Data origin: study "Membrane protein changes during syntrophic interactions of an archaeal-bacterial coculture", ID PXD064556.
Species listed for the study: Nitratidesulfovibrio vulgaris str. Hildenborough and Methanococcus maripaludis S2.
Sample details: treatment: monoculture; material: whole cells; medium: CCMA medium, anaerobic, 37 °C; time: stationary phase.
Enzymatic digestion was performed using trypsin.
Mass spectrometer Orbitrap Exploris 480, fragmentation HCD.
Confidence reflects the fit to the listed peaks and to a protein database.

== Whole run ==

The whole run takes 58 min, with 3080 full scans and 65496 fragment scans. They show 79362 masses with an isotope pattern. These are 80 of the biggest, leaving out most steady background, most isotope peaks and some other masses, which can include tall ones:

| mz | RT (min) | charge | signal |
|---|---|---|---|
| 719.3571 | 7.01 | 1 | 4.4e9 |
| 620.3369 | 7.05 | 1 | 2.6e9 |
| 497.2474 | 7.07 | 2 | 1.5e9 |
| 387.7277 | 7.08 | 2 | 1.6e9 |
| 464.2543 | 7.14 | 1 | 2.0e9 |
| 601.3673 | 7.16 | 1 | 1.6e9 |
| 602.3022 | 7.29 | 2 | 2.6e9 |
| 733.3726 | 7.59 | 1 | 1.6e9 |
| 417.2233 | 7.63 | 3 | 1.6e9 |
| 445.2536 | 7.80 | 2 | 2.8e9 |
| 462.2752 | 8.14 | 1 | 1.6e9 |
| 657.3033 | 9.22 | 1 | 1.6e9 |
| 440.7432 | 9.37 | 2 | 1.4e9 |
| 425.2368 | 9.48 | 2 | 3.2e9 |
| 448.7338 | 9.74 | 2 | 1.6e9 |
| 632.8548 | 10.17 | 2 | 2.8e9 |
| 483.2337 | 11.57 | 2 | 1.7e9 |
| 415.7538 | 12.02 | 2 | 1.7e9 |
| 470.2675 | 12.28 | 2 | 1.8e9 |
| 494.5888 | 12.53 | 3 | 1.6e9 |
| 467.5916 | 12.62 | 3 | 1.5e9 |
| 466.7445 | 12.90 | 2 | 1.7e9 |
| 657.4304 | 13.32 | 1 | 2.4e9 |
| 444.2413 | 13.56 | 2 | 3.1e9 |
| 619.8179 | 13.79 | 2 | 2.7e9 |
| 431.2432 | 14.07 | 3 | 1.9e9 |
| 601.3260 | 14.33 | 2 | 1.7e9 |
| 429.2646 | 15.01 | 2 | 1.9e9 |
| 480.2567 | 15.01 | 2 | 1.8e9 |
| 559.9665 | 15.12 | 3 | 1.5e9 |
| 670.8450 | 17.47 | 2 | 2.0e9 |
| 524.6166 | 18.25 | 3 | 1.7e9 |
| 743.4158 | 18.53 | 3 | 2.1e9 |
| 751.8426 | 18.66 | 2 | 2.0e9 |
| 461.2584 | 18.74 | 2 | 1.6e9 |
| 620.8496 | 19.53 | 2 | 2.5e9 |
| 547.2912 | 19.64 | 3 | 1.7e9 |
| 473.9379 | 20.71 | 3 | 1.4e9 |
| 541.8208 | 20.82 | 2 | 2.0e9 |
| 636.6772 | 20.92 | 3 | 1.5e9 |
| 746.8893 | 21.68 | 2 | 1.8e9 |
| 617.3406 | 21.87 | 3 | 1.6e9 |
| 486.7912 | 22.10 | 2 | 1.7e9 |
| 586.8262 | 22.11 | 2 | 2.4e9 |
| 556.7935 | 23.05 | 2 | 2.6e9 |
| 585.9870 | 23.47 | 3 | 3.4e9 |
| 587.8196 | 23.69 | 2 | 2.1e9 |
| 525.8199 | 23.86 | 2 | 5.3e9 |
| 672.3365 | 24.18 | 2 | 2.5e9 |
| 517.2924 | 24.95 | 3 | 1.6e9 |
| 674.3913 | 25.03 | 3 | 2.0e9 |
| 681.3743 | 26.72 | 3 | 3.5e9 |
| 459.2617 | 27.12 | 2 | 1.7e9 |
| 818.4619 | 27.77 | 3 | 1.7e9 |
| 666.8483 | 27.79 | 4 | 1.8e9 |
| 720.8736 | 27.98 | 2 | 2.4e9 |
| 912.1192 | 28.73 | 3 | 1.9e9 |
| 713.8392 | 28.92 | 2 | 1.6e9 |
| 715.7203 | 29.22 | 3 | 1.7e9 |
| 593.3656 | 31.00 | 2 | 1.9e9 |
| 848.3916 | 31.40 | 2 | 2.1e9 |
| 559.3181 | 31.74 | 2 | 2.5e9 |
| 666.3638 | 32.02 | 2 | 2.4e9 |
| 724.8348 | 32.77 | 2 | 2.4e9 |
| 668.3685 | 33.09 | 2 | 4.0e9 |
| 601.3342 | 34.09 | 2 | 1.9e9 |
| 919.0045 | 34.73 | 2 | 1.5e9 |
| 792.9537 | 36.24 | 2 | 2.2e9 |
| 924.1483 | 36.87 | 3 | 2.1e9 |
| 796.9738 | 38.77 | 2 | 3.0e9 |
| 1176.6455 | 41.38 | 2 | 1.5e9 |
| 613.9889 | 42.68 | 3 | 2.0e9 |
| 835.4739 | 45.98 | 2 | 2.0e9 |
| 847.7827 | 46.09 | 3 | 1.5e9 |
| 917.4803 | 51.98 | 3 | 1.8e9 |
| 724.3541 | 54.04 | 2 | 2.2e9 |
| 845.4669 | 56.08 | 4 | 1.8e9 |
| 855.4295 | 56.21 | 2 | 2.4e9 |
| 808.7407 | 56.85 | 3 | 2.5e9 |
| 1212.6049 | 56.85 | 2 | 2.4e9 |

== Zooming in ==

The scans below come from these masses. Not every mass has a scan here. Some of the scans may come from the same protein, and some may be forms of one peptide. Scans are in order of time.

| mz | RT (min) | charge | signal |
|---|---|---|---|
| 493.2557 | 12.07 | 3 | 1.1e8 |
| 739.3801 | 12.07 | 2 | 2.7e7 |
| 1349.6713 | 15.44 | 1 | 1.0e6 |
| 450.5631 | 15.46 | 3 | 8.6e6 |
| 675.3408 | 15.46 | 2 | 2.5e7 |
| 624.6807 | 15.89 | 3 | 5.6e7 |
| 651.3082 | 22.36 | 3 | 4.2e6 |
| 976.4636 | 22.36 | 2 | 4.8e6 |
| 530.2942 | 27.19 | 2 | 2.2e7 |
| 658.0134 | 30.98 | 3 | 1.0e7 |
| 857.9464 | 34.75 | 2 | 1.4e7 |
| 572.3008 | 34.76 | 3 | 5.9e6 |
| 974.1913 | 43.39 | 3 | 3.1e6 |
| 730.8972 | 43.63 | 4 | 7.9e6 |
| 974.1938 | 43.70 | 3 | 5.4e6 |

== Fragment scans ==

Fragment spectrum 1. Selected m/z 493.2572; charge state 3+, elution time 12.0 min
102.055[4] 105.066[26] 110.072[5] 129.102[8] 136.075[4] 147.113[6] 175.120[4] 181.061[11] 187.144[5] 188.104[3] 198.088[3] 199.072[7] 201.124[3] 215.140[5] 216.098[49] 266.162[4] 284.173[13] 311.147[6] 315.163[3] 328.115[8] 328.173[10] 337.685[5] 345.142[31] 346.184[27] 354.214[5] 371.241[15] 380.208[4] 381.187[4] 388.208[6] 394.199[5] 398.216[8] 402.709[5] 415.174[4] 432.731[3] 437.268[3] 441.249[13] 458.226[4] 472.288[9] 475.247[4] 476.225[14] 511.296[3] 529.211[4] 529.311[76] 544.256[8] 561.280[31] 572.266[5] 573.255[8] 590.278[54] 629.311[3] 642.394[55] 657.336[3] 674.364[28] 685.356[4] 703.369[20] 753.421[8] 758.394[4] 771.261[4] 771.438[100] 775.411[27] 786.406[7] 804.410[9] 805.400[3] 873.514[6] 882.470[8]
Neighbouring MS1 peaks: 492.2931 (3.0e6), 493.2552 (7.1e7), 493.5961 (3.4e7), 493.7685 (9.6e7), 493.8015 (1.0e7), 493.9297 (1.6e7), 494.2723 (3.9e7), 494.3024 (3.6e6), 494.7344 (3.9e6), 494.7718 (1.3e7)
Shortlist: {"KGTSTDITLYNHK": "probable, 90%"}
From: Elongation factor Tu, domain 2 (MMP0738, Q6LZ91)
Fragment assignments: 110.072 [Imm-H] | 129.102 [y1-H2O] | 136.075 [Imm-Y] | 147.113 [y1] | 266.162 [y2-H2O] | 284.173 [y2] | 337.685 [y5^2] | 380.208 [y3-H2O] | 381.187 [y3-NH3] | 388.208 [y6^2] | 394.199 [b8-NH3^2] | 398.216 [y3] | 402.709 [b8^2] | 415.174 [int YNH] | 458.226 [b5-NH3] | 475.247 [b5] | 544.256 [y4-NH3] | 561.280 [y4] | 572.266 [b6-H2O] | 573.255 [b6-NH3] | 590.278 [b6] | 657.336 [y5-NH3] | 674.364 [y5] | 685.356 [b7-H2O] | 703.369 [b7] | 775.411 [y6] | 786.406 [b8-H2O] | 804.410 [b8]
Likely interfering peptide: SQEIGTPVR, 2+, precursor 493.77. Ions: 175.120 [y1] | 216.098 [b2] | 345.142 [b3] | 371.241 [y3] | 472.288 [y4] | 529.311 [y5] | 642.394 [y6] | 771.438 [y7]

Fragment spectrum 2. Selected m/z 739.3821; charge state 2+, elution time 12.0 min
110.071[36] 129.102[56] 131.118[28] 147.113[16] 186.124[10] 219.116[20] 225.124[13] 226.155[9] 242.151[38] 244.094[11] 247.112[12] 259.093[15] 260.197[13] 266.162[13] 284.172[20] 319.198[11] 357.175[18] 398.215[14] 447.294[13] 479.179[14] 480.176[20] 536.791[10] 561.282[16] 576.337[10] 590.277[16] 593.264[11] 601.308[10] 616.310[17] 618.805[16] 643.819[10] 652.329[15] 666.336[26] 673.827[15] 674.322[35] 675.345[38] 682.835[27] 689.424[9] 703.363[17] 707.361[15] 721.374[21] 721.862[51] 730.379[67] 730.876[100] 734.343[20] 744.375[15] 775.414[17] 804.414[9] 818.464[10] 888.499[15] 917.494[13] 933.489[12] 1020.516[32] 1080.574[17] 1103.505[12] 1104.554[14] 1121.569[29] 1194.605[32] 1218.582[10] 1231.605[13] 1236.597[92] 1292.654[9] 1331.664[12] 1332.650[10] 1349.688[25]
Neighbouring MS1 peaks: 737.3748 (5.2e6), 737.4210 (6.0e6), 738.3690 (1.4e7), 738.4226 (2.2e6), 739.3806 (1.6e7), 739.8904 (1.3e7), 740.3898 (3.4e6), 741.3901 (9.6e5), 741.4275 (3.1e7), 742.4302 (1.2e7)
Same neutral mass as scan 1, at another charge and at about the same time. Recurring here: that scan's b6, b7, b8, y1, y2, y3, y4 and y6.
Shortlist: {"KGTSTDITLYNHK": "probable, 90%"}
From: Elongation factor Tu, domain 2 (MMP0738, Q6LZ91)
Fragment assignments: 110.071 [Imm-H] | 129.102 [y1-H2O] | 147.113 [y1] | 186.124 [b2] | 266.162 [y2-H2O] | 284.172 [y2] | 357.175 [b4-NH3] | 398.215 [y3] | 561.282 [y4] | 590.277 [b6] | 666.336 [b12^2] | 675.345 [y12^2] | 703.363 [b7] | 730.379 [p-H2O^2] | 730.876 [p-NH3^2] | 775.414 [y6] | 804.414 [b8] | 888.499 [y7] | 917.494 [b9] | 1080.574 [b10] | 1104.554 [y9] | 1194.605 [b11] | 1292.654 [y11] | 1331.664 [b12] | 1332.650 [y12-NH3] | 1349.688 [y12]
Likely interfering peptide: LQDTSDELEKTAK, 2+, precursor 739.38. Ions: 242.151 [b2] | 319.198 [y3] | 447.294 [y4] | 576.337 [y5] | 689.424 [y6] | 818.464 [y7] | 933.489 [y8] | 1121.569 [y10] | 1236.597 [y11]

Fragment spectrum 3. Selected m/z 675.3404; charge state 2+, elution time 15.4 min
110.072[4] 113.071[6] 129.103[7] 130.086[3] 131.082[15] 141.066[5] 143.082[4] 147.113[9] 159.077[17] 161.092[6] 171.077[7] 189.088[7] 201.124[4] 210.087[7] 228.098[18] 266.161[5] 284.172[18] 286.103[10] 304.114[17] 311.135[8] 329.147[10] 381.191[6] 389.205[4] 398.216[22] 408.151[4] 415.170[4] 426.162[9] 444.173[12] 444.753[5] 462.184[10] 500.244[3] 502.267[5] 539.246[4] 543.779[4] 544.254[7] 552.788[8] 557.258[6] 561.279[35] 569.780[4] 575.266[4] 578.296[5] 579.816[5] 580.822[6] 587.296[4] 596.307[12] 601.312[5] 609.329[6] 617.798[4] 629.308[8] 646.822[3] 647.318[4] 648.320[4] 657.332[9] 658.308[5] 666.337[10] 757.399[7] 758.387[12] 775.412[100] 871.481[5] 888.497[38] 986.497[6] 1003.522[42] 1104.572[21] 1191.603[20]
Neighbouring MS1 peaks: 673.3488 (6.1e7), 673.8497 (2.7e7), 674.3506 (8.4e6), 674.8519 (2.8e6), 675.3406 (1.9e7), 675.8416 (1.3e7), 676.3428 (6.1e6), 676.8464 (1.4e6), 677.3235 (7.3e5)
Against scan 2, the neutral mass is about 128.08 Da lighter. The peaks in common include scan 2's y1, y2, y3, y4, y6, y7 and y9. Shifted by that mass: scan 2's b6 to 462.184 (b5 here), b7 to 575.266 (b6 here).
Shortlist: {"GTSTDITLYNHK": "confident, 99%"}
From: Elongation factor Tu, domain 2 (MMP0738, Q6LZ91)
Fragment assignments: 110.072 [Imm-H] | 129.103 [y1-H2O] | 130.086 [y1-NH3] | 131.082 [a2] | 141.066 [b2-H2O] | 147.113 [y1] | 159.077 [b2] | 161.092 [int TS-CO] | 171.077 [int TS-H2O] | 189.088 [int TS] | 228.098 [b3-H2O] | 266.161 [y2-H2O] | 284.172 [y2] | 286.103 [int STD-H2O] | 304.114 [int STD] | 329.147 [b4-H2O] | 381.191 [y3-NH3] | 398.216 [y3] | 415.170 [int YNH] | 444.173 [b5-H2O] | 444.753 [y7^2] | 462.184 [b5] | 502.267 [y8^2] | 543.779 [y9-H2O^2] | 544.254 [y4-NH3] | 552.788 [y9^2] | 557.258 [b6-H2O] | 561.279 [y4] | 575.266 [b6] | 587.296 [y10-H2O^2] | 596.307 [y10^2] | 657.332 [y5-NH3] | 658.308 [b7-H2O] | 666.337 [p-H2O^2] | 757.399 [y6-H2O] | 758.387 [y6-NH3] | 775.412 [y6] | 888.497 [y7] | 986.497 [y8-NH3] | 1003.522 [y8] | 1104.572 [y9] | 1191.603 [y10]

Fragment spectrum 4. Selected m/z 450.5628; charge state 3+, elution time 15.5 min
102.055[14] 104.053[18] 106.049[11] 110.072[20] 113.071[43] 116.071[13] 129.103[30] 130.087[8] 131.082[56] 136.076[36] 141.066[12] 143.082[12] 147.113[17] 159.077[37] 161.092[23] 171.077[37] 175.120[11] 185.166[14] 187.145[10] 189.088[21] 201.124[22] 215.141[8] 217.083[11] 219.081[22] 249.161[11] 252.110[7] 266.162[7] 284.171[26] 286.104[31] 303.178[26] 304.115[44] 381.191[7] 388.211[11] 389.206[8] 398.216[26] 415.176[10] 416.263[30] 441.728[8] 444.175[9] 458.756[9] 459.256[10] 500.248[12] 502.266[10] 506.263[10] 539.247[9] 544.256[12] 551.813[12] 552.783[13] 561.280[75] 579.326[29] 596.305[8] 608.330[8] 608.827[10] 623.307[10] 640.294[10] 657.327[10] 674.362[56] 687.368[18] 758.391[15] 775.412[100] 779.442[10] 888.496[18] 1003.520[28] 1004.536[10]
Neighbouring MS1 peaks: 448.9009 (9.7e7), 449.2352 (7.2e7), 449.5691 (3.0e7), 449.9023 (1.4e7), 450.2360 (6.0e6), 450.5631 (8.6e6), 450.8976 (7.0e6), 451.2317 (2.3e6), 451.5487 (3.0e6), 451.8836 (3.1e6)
Same neutral mass as scan 3, at another charge and at about the same time. Recurring here: scan 3's y3, y4, y6, y7, y8, y8^2, y9^2 and y10^2.
Shortlist: {"GTSTDITLYNHK": "confident, 99%"}
From: Elongation factor Tu, domain 2 (MMP0738, Q6LZ91)
Fragment assignments: 110.072 [Imm-H] | 129.103 [y1-H2O] | 130.087 [y1-NH3] | 131.082 [a2] | 136.076 [Imm-Y] | 141.066 [b2-H2O] | 147.113 [y1] | 159.077 [b2] | 161.092 [int TS-CO] | 171.077 [int TS-H2O] | 187.145 [int IT-CO] | 189.088 [int TS] | 215.141 [int IT] | 217.083 [int TD] | 252.110 [int NH] | 266.162 [y2-H2O] | 284.171 [y2] | 286.104 [int STD-H2O] | 304.115 [int STD] | 381.191 [y3-NH3] | 388.211 [y6^2] | 398.216 [y3] | 415.176 [int YNH] | 444.175 [b5-H2O] | 502.266 [y8^2] | 544.256 [y4-NH3] | 552.783 [y9^2] | 561.280 [y4] | 596.305 [y10^2] | 674.362 [y5] | 758.391 [y6-NH3] | 775.412 [y6] | 888.496 [y7] | 1003.520 [y8]

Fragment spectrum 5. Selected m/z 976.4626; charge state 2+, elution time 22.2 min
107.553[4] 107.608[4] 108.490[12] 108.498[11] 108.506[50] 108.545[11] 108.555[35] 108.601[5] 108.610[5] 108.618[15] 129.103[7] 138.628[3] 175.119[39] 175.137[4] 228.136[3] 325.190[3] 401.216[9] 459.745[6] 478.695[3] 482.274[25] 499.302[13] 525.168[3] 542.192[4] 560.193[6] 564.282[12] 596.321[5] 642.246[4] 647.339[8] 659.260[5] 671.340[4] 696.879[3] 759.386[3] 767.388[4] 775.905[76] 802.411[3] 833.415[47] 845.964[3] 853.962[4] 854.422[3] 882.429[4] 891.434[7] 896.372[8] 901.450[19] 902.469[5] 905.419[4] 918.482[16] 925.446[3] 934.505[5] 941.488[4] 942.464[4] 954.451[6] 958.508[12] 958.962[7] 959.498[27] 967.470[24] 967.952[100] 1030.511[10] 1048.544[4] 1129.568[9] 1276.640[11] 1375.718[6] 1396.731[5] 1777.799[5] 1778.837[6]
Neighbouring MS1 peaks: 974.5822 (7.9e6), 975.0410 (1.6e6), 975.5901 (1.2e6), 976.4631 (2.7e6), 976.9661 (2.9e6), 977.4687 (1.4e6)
Shortlist: {"NGDDSAVFVEPTRYPER": "confident, 99%"}
From: Elongation factor Tu, domain 2 (MMP0738, Q6LZ91)
Fragment assignments: 175.119 [y1] | 401.216 [y3] | 542.192 [b6-H2O] | 560.193 [b6] | 564.282 [y4] | 642.246 [b7-NH3] | 647.339 [y10^2] | 659.260 [b7] | 696.879 [y11^2] | 767.388 [y13-NH3^2] | 775.905 [y13^2] | 833.415 [y14^2] | 882.429 [y15-NH3^2] | 901.450 [y7-NH3] | 918.482 [y7] | 967.470 [p-H2O^2] | 967.952 [p-NH3^2] | 1030.511 [y8-NH3] | 1129.568 [y9-NH3] | 1276.640 [y10-NH3] | 1375.718 [y11-NH3] | 1777.799 [b16]

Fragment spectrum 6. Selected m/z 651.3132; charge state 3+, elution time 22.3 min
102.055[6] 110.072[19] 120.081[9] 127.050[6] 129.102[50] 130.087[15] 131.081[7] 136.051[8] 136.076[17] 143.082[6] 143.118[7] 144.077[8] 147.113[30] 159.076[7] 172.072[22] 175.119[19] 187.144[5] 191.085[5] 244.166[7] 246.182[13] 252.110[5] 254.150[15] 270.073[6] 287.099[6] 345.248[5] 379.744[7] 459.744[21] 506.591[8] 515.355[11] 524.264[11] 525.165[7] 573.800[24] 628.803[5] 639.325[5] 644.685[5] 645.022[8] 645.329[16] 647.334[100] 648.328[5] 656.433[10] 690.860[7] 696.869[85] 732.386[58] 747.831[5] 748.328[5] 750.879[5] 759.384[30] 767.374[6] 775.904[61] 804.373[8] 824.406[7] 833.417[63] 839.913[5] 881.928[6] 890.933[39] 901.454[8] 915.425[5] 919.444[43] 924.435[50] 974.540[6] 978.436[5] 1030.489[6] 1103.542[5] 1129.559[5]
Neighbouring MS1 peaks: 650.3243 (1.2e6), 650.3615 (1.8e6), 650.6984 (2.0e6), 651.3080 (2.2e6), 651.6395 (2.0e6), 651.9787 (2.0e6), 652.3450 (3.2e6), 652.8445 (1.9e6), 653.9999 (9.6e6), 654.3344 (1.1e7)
The same neutral mass as scan 5, at another charge and at about the same time. Shared peaks include that scan's y1, y10^2, y11^2, y13^2 and y14^2.
Shortlist: {"NGDDSAVFVEPTRYPER": "confident, 99%"}
From: Elongation factor Tu, domain 2 (MMP0738, Q6LZ91)
Fragment assignments: 102.055 [Imm-E] | 120.081 [Imm-F] | 131.081 [int SA-CO] | 136.076 [Imm-Y] | 144.077 [a2] | 159.076 [int SA] | 172.072 [b2] | 175.119 [y1] | 270.073 [b3-NH3] | 287.099 [b3] | 459.744 [y7^2] | 524.264 [y8^2] | 573.800 [y9^2] | 647.334 [y10^2] | 696.869 [y11^2] | 732.386 [y12^2] | 775.904 [y13^2] | 824.406 [y14-H2O^2] | 833.417 [y14^2] | 881.928 [y15-H2O^2] | 890.933 [y15^2] | 901.454 [y7-NH3] | 919.444 [y16^2] | 1030.489 [y8-NH3] | 1129.559 [y9-NH3]

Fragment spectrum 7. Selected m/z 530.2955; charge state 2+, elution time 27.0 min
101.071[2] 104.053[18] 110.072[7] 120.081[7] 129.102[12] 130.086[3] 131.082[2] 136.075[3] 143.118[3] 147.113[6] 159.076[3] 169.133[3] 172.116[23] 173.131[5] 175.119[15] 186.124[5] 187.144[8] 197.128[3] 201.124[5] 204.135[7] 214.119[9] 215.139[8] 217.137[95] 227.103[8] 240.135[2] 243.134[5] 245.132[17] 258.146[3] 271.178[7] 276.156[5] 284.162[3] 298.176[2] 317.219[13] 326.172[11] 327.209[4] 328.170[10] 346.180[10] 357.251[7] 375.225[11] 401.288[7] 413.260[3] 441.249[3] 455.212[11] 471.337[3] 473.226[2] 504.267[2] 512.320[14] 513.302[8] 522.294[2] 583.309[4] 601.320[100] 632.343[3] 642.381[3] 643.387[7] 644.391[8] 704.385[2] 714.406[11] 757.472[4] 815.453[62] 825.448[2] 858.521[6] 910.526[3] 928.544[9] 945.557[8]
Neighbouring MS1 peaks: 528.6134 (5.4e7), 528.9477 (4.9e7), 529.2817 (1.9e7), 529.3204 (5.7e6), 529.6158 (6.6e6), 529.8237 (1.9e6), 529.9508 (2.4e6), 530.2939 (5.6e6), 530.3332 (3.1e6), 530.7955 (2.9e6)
Shortlist: {"MITIPEVEK": "confident, 99%"}
From: Elongation factor Tu, domain 2 (MMP0738, Q6LZ91)
Fragment assignments: 104.053 [Imm-M] | 129.102 [y1-H2O] | 130.086 [y1-NH3] | 147.113 [y1] | 187.144 [int IT-CO] | 197.128 [int IT-H2O] | 215.139 [int IT] | 217.137 [a2] | 227.103 [int PE] | 245.132 [b2] | 258.146 [y2-H2O] | 276.156 [y2] | 326.172 [int PEV] | 328.170 [b3-H2O] | 346.180 [b3] | 375.225 [y3] | 455.212 [int PEVE] | 504.267 [y4] | 583.309 [y5-H2O] | 601.320 [y5] | 714.406 [y6] | 815.453 [y7] | 910.526 [y8-H2O] | 928.544 [y8]

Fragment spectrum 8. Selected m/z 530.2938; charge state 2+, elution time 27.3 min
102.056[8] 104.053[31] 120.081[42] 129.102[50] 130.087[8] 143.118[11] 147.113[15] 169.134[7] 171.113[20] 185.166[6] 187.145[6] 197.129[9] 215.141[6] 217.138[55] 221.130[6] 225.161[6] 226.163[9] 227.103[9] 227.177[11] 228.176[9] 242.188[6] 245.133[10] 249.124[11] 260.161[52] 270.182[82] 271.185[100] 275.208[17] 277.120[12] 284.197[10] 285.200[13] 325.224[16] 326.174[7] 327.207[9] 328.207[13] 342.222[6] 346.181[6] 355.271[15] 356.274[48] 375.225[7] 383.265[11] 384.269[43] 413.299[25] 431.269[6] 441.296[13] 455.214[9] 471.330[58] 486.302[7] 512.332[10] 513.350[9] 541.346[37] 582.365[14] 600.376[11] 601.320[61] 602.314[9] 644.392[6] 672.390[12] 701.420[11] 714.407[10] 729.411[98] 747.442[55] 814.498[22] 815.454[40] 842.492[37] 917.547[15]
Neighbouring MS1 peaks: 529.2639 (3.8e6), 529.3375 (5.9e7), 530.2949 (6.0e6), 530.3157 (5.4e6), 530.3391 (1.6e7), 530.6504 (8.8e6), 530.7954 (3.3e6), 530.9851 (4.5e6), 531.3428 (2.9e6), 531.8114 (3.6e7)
Same precursor as scan 7 and at about the same time. The peaks in common include that scan's b2, b3, y1, y3, y5, y6 and y7.
Shortlist: {"MITIPEVEK": "confident, 99%"}
From: Elongation factor Tu, domain 2 (MMP0738, Q6LZ91)
Fragment assignments: 102.056 [Imm-E] | 104.053 [Imm-M] | 129.102 [y1-H2O] | 130.087 [y1-NH3] | 147.113 [y1] | 217.138 [a2] | 245.133 [b2] | 346.181 [b3] | 375.225 [y3] | 601.320 [y5] | 714.407 [y6] | 815.454 [y7]
Likely interfering peptide: VRLTAMGIFEPVKK, 3+, precursor 530.32. Ions: 275.208 [y2] | 471.330 [y4] | 541.346 [b5] | 600.376 [y5] | 672.390 [b6] | 729.411 [b7] | 747.442 [y6] | 842.492 [b8] | 917.547 [y8]

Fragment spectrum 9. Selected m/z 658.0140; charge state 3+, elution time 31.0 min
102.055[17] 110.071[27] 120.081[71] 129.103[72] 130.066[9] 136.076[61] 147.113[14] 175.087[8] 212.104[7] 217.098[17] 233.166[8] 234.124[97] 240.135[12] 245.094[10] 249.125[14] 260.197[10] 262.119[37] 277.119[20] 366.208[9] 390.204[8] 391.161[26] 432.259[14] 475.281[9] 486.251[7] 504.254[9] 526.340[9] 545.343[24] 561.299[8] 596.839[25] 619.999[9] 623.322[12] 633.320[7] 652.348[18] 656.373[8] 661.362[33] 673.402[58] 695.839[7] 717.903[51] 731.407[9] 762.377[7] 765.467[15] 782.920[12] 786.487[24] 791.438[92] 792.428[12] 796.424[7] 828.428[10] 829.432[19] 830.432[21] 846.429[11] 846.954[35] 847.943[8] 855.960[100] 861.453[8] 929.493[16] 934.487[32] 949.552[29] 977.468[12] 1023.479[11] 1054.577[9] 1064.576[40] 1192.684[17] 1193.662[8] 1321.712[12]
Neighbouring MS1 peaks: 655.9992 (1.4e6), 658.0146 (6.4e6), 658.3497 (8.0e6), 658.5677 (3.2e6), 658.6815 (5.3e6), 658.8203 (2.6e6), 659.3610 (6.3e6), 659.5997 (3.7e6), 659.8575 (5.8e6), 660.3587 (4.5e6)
Shortlist: {"NFEFLEKDYIQIREK": "confident, 99%"}
From: Elongation factor Tu, domain 2 (MMP0738, Q6LZ91)
Fragment assignments: 102.055 [Imm-E] | 120.081 [Imm-F] | 129.103 [y1-H2O] | 136.076 [Imm-Y] | 147.113 [y1] | 234.124 [a2] | 245.094 [b2-NH3] | 249.125 [int FE-CO] | 262.119 [b2] | 277.119 [int FE] | 390.204 [int EFL] | 391.161 [b3] | 432.259 [y3] | 475.281 [y7^2] | 545.343 [y4] | 596.839 [y9^2] | 619.999 [y14^3] | 656.373 [y5-NH3] | 661.362 [y10^2] | 673.402 [y5] | 717.903 [y11^2] | 762.377 [b12-NH3^2] | 782.920 [y12-NH3^2] | 786.487 [y6] | 791.438 [y12^2] | 846.954 [y13-H2O^2] | 855.960 [y13^2] | 929.493 [y14^2] | 949.552 [y7] | 1023.479 [b8] | 1064.576 [y8] | 1192.684 [y9] | 1321.712 [y10]

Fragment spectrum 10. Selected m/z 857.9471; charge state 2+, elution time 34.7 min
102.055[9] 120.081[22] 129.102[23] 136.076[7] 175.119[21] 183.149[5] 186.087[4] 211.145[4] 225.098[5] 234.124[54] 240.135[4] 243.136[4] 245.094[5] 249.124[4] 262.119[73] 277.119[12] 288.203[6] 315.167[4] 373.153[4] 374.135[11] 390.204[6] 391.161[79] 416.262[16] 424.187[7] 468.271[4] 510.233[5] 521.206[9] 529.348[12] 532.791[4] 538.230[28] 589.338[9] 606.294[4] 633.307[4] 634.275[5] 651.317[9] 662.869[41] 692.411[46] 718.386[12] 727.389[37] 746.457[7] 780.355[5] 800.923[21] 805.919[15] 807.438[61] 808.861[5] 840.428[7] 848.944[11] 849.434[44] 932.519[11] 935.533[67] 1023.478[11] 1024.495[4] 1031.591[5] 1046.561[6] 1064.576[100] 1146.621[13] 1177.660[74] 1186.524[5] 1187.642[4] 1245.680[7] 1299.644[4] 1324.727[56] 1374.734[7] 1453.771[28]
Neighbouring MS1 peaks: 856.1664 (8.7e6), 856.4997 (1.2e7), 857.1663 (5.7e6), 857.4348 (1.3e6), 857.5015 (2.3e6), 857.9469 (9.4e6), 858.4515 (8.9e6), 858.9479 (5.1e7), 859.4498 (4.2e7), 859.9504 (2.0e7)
Relative to scan 9, the neutral mass is about 257.14 Da lighter. Recurring here: scan 9's b2, b3 and b8. Moved by the same mass: that scan's y3 to 175.119 (y1 here), y4 to 288.203 (y2 here), y5 to 416.262 (y3 here), y6 to 529.348 (y4 here), y7 to 692.411 (y5 here).
Shortlist: {"NFEFLEKDYIQIR": "confident, 99%"}
From: Elongation factor Tu, domain 2 (MMP0738, Q6LZ91)
Fragment assignments: 102.055 [Imm-E] | 120.081 [Imm-F] | 136.076 [Imm-Y] | 175.119 [y1] | 234.124 [a2] | 243.136 [int LE] | 245.094 [b2-NH3] | 249.124 [int FE-CO] | 262.119 [b2] | 277.119 [int FE] | 288.203 [y2] | 373.153 [b3-H2O] | 374.135 [b3-NH3] | 390.204 [int EFL] | 391.161 [b3] | 416.262 [y3] | 424.187 [int FEF] | 468.271 [y7^2] | 510.233 [a4] | 521.206 [b4-NH3] | 529.348 [y4] | 532.791 [y8^2] | 538.230 [b4] | 589.338 [y9^2] | 633.307 [b5-H2O] | 651.317 [b5] | 662.869 [y10^2] | 692.411 [y5] | 718.386 [y11-H2O^2] | 727.389 [y11^2] | 780.355 [b6] | 800.923 [y12^2] | 807.438 [y6] | 848.944 [p-H2O^2] | 849.434 [p-NH3^2] | 935.533 [y7] | 1023.478 [b8] | 1046.561 [y8-H2O] | 1064.576 [y8] | 1177.660 [y9] | 1324.727 [y10] | 1453.771 [y11]
Likely interfering peptide: DGGIEVDVGEPIVVYR, 2+, precursor 858.94. Ions: 746.457 [y6] | 932.519 [y8] | 1031.591 [y9] | 1146.621 [y10] | 1245.680 [y11] | 1374.734 [y12]

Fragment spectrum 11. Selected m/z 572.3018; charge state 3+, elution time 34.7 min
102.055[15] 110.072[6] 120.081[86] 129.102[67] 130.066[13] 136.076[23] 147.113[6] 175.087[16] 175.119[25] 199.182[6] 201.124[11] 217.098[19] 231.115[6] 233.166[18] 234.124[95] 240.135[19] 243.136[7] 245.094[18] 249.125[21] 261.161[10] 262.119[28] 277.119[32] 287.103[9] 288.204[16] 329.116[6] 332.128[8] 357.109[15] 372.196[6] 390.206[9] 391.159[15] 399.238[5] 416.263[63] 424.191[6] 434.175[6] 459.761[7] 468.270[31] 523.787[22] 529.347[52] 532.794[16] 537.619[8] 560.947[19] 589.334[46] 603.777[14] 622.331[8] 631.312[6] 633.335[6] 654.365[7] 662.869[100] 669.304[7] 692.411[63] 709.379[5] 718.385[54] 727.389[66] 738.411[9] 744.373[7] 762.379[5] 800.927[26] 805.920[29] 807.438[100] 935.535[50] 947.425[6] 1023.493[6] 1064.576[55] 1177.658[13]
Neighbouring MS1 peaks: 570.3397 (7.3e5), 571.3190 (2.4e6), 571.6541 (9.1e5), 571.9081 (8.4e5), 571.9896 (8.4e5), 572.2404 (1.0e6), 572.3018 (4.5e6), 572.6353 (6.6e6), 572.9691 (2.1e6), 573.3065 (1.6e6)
The same neutral mass as scan 10, in a different charge state and at about the same time. The peaks in common include that scan's y7^2, y8, y8^2, y9, y9^2, y10^2, y11^2 and y12^2.
Shortlist: {"NFEFLEKDYIQIR": "confident, 99%"}
From: Elongation factor Tu, domain 2 (MMP0738, Q6LZ91)
Fragment assignments: 102.055 [Imm-E] | 120.081 [Imm-F] | 136.076 [Imm-Y] | 175.119 [y1] | 233.166 [int FL-CO] | 234.124 [a2] | 243.136 [int LE] | 245.094 [b2-NH3] | 249.125 [int FE-CO] | 261.161 [int FL] | 262.119 [b2] | 277.119 [int FE] | 288.204 [y2] | 372.196 [int EFL-H2O] | 390.206 [int EFL] | 391.159 [b3] | 399.238 [y3-NH3] | 416.263 [y3] | 424.191 [int FEF] | 459.761 [y7-NH3^2] | 468.270 [y7^2] | 523.787 [y8-H2O^2] | 529.347 [y4] | 532.794 [y8^2] | 589.334 [y9^2] | 662.869 [y10^2] | 692.411 [y5] | 718.385 [y11-H2O^2] | 727.389 [y11^2] | 762.379 [b12-NH3^2] | 800.927 [y12^2] | 807.438 [y6] | 935.535 [y7] | 1064.576 [y8] | 1177.658 [y9]

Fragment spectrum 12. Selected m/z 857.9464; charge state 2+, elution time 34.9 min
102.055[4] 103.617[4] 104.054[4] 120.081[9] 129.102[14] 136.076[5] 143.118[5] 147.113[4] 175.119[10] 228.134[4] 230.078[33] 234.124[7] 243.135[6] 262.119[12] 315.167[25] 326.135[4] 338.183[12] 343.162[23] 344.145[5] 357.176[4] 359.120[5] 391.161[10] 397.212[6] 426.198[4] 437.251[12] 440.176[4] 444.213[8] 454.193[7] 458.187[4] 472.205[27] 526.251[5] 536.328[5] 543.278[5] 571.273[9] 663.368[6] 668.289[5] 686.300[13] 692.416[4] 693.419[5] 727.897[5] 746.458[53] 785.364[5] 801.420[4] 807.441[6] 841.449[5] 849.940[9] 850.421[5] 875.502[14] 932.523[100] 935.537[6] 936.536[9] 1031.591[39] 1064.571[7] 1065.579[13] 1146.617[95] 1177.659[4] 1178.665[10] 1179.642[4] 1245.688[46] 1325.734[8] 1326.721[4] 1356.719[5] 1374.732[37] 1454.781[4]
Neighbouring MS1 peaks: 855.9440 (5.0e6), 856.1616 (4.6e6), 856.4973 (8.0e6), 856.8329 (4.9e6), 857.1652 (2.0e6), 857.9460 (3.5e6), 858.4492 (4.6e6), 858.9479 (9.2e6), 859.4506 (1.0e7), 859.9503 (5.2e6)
Same precursor as scan 10 and at about the same time. Shared peaks include that scan's b2, b3, y1, y5, y6, y7, y8 and y9.
Shortlist: {"NFEFLEKDYIQIR": "probable, 90%"}
From: Elongation factor Tu, domain 2 (MMP0738, Q6LZ91)
Fragment assignments: 102.055 [Imm-E] | 120.081 [Imm-F] | 136.076 [Imm-Y] | 175.119 [y1] | 234.124 [a2] | 262.119 [b2] | 391.161 [b3] | 692.416 [y5] | 807.441 [y6] | 935.537 [y7] | 1064.571 [y8] | 1177.659 [y9]
Likely interfering peptide: DGGIEVDVGEPIVVYR, 2+, precursor 858.94. Ions: 230.078 [b3] | 338.183 [y2] | 343.162 [b4] | 437.251 [y3] | 472.205 [b5] | 571.273 [b6] | 686.300 [b7] | 746.458 [y6] | 785.364 [b8] | 875.502 [y7] | 932.523 [y8] | 1031.591 [y9] | 1146.617 [y10] | 1245.688 [y11] | 1374.732 [y12]

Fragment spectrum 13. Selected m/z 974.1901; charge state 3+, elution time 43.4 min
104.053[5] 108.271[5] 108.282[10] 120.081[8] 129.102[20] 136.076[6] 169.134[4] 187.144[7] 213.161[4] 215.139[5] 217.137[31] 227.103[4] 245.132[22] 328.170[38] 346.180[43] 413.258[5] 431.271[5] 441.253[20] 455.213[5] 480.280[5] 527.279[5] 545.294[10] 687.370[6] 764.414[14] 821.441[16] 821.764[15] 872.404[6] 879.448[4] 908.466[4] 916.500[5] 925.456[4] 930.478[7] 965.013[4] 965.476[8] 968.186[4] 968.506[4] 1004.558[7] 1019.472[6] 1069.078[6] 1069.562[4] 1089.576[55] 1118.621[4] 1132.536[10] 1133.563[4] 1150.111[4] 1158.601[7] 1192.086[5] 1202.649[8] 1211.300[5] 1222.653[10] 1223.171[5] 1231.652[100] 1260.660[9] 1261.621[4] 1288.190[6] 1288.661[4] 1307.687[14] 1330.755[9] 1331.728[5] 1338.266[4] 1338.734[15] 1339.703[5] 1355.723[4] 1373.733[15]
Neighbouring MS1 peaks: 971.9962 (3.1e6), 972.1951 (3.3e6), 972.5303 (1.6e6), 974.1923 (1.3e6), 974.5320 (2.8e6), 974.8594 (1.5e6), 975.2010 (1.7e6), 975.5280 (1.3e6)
Shortlist: {"MITIPEVEKSSDFIKIPIDHFFSVK": "confident, 99%"}
From: Elongation factor Tu, domain 2 (MMP0738, Q6LZ91)
Fragment assignments: 104.053 [Imm-M] | 120.081 [Imm-F] | 129.102 [y1-H2O] | 187.144 [int IT-CO] | 215.139 [int IT] | 217.137 [a2] | 227.103 [int PE] | 245.132 [b2] | 328.170 [b3-H2O] | 346.180 [b3] | 441.253 [b4-H2O] | 455.213 [int PEVE] | 480.280 [y4] | 545.294 [y9^2] | 764.414 [y6] | 879.448 [y7] | 916.500 [b16^2] | 965.013 [b17^2] | 968.186 [p-H2O^3] | 968.506 [p-NH3^3] | 1004.558 [y17^2] | 1069.078 [y18^2] | 1089.576 [y9] | 1118.621 [y19^2] | 1202.649 [y10] | 1222.653 [y21-H2O^2] | 1231.652 [y21^2] | 1288.190 [y22^2] | 1330.755 [y11] | 1338.734 [y23^2]

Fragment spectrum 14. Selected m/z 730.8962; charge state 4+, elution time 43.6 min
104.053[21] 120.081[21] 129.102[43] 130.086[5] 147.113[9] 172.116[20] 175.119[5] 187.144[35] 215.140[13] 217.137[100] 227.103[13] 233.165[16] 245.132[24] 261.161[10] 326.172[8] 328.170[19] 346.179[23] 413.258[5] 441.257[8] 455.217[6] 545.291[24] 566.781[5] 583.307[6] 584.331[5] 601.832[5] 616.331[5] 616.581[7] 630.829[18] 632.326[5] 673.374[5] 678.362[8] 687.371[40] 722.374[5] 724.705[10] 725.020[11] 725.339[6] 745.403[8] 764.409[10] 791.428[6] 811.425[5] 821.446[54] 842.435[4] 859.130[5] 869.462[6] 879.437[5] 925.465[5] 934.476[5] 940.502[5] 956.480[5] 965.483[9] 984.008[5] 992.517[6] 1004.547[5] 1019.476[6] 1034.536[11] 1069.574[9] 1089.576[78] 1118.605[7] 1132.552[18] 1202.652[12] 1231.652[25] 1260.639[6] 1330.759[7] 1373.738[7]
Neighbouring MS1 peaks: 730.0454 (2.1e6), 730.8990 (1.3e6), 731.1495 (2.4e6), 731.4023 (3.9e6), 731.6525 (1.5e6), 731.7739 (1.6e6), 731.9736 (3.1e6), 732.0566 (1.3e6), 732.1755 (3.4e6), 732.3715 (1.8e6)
The same neutral mass as scan 13, at another charge and at about the same time. Recurring here: that scan's y7, y9, y9^2, y10, y11, y17^2, y19^2 and y21^2.
Shortlist: {"MITIPEVEKSSDFIKIPIDHFFSVK": "confident, 99%"}
From: Elongation factor Tu, domain 2 (MMP0738, Q6LZ91)
Fragment assignments: 104.053 [Imm-M] | 120.081 [Imm-F] | 129.102 [y1-H2O] | 130.086 [y1-NH3] | 147.113 [y1] | 187.144 [int IT-CO] | 215.140 [int IT] | 217.137 [a2] | 227.103 [int PE] | 233.165 [int FI-CO] | 245.132 [b2] | 261.161 [int FI] | 326.172 [int PEV] | 328.170 [b3-H2O] | 346.179 [b3] | 441.257 [b4-H2O] | 455.217 [int PEVE] | 545.291 [y9^2] | 583.307 [int PEVEK] | 601.832 [y10^2] | 764.409 [y6] | 821.446 [y21^3] | 859.130 [y22^3] | 879.437 [y7] | 940.502 [y16^2] | 992.517 [y8] | 1004.547 [y17^2] | 1089.576 [y9] | 1118.605 [y19^2] | 1202.652 [y10] | 1231.652 [y21^2] | 1330.759 [y11]

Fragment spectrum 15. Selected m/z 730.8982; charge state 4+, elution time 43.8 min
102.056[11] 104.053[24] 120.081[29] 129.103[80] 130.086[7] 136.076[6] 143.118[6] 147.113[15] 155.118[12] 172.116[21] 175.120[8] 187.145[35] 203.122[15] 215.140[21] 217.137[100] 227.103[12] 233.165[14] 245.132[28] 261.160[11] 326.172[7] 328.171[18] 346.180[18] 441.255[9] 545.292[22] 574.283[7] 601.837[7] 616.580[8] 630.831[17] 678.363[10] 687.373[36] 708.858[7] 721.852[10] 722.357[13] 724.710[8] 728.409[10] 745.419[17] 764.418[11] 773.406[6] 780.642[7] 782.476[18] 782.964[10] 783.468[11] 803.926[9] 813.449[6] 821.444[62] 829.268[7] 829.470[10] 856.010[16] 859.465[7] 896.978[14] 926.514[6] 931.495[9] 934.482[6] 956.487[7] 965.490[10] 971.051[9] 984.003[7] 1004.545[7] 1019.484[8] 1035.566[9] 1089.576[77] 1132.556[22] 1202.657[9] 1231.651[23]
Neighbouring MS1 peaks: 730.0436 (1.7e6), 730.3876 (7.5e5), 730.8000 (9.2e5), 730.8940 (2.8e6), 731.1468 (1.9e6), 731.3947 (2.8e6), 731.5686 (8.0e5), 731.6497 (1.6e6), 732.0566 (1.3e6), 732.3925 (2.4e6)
Same precursor as scan 14 and at about the same time. Recurring here: scan 14's y6, y9, y9^2, y10, y10^2, y17^2, y21^2 and y21^3.
Shortlist: {"MITIPEVEKSSDFIKIPIDHFFSVK": "probable, 90%"}
From: Elongation factor Tu, domain 2 (MMP0738, Q6LZ91)
Fragment assignments: 102.056 [Imm-E] | 104.053 [Imm-M] | 120.081 [Imm-F] | 129.103 [y1-H2O] | 130.086 [y1-NH3] | 147.113 [y1] | 187.145 [int IT-CO] | 215.140 [int IT] | 217.137 [a2] | 227.103 [int PE] | 233.165 [int FI-CO] | 245.132 [b2] | 261.160 [int FI] | 326.172 [int PEV] | 328.171 [b3-H2O] | 346.180 [b3] | 441.255 [b4-H2O] | 545.292 [y9^2] | 601.837 [y10^2] | 764.418 [y6] | 821.444 [y21^3] | 896.978 [y15^2] | 931.495 [y16-H2O^2] | 1004.545 [y17^2] | 1089.576 [y9] | 1202.657 [y10] | 1231.651 [y21^2]

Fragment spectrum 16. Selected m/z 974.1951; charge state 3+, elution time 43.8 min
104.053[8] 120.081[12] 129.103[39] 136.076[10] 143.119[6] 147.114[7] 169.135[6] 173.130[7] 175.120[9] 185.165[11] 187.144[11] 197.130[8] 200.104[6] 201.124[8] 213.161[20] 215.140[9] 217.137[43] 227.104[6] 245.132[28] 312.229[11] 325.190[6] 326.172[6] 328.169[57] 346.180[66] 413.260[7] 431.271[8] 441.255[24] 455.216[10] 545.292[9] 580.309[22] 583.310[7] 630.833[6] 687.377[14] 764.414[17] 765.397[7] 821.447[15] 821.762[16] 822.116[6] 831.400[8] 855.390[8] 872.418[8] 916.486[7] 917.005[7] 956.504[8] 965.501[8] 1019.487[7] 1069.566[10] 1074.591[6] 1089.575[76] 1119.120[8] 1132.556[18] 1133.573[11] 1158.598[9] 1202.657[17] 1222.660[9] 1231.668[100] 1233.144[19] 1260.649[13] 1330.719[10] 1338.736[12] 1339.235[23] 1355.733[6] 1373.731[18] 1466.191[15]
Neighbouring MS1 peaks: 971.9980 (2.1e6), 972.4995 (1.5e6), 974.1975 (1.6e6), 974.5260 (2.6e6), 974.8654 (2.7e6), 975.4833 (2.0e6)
Same neutral mass as scan 15, in a different charge state and at about the same time. Recurring here: scan 15's b2, b3, y1, y6, y9, y9^2, y10 and y21^2.
Shortlist: {"MITIPEVEKSSDFIKIPIDHFFSVK": "probable, 90%"}
From: Elongation factor Tu, domain 2 (MMP0738, Q6LZ91)
Fragment assignments: 104.053 [Imm-M] | 120.081 [Imm-F] | 129.103 [y1-H2O] | 147.114 [y1] | 187.144 [int IT-CO] | 197.130 [int IT-H2O] | 215.140 [int IT] | 217.137 [a2] | 227.104 [int PE] | 245.132 [b2] | 326.172 [int PEV] | 328.169 [b3-H2O] | 346.180 [b3] | 441.255 [b4-H2O] | 455.216 [int PEVE] | 545.292 [y9^2] | 583.310 [int PEVEK] | 764.414 [y6] | 916.486 [b16^2] | 956.504 [b17-NH3^2] | 1089.575 [y9] | 1202.657 [y10] | 1222.660 [y21-H2O^2] | 1231.668 [y21^2] | 1338.736 [y23^2] | 1339.235 [y23^2+i]

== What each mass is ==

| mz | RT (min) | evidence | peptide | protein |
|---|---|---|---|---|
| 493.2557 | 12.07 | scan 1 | KGTSTDITLYNHK | Elongation factor Tu, domain 2 (Q6LZ91) |
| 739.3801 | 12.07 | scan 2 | KGTSTDITLYNHK | Elongation factor Tu, domain 2 (Q6LZ91) |
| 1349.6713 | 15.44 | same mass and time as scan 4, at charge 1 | GTSTDITLYNHK | Elongation factor Tu, domain 2 (Q6LZ91) |
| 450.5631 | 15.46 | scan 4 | GTSTDITLYNHK | Elongation factor Tu, domain 2 (Q6LZ91) |
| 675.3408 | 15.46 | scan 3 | GTSTDITLYNHK | Elongation factor Tu, domain 2 (Q6LZ91) |
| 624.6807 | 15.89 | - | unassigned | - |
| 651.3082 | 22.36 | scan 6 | NGDDSAVFVEPTRYPER | Elongation factor Tu, domain 2 (Q6LZ91) |
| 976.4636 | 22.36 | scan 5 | NGDDSAVFVEPTRYPER | Elongation factor Tu, domain 2 (Q6LZ91) |
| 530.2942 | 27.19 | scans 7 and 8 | MITIPEVEK | Elongation factor Tu, domain 2 (Q6LZ91) |
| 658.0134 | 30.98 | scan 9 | NFEFLEKDYIQIREK | Elongation factor Tu, domain 2 (Q6LZ91) |
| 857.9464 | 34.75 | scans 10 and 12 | NFEFLEKDYIQIR | Elongation factor Tu, domain 2 (Q6LZ91) |
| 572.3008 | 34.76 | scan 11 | NFEFLEKDYIQIR | Elongation factor Tu, domain 2 (Q6LZ91) |
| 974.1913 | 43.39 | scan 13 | MITIPEVEKSSDFIKIPIDHFFSVK | Elongation factor Tu, domain 2 (Q6LZ91) |
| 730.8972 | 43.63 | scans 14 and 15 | MITIPEVEKSSDFIKIPIDHFFSVK | Elongation factor Tu, domain 2 (Q6LZ91) |
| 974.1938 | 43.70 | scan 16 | MITIPEVEKSSDFIKIPIDHFFSVK | Elongation factor Tu, domain 2 (Q6LZ91) |

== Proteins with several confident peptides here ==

- Scans 1, 2, 3, 4, 5, 6, 7, 8, 9, 10, 11, 12, 13, 14, 15 and 16: 7 peptides of Elongation factor Tu, domain 2 (MMP0738, Q6LZ91). These scans cover residues 22-51 and 115-154 of its 309 residues.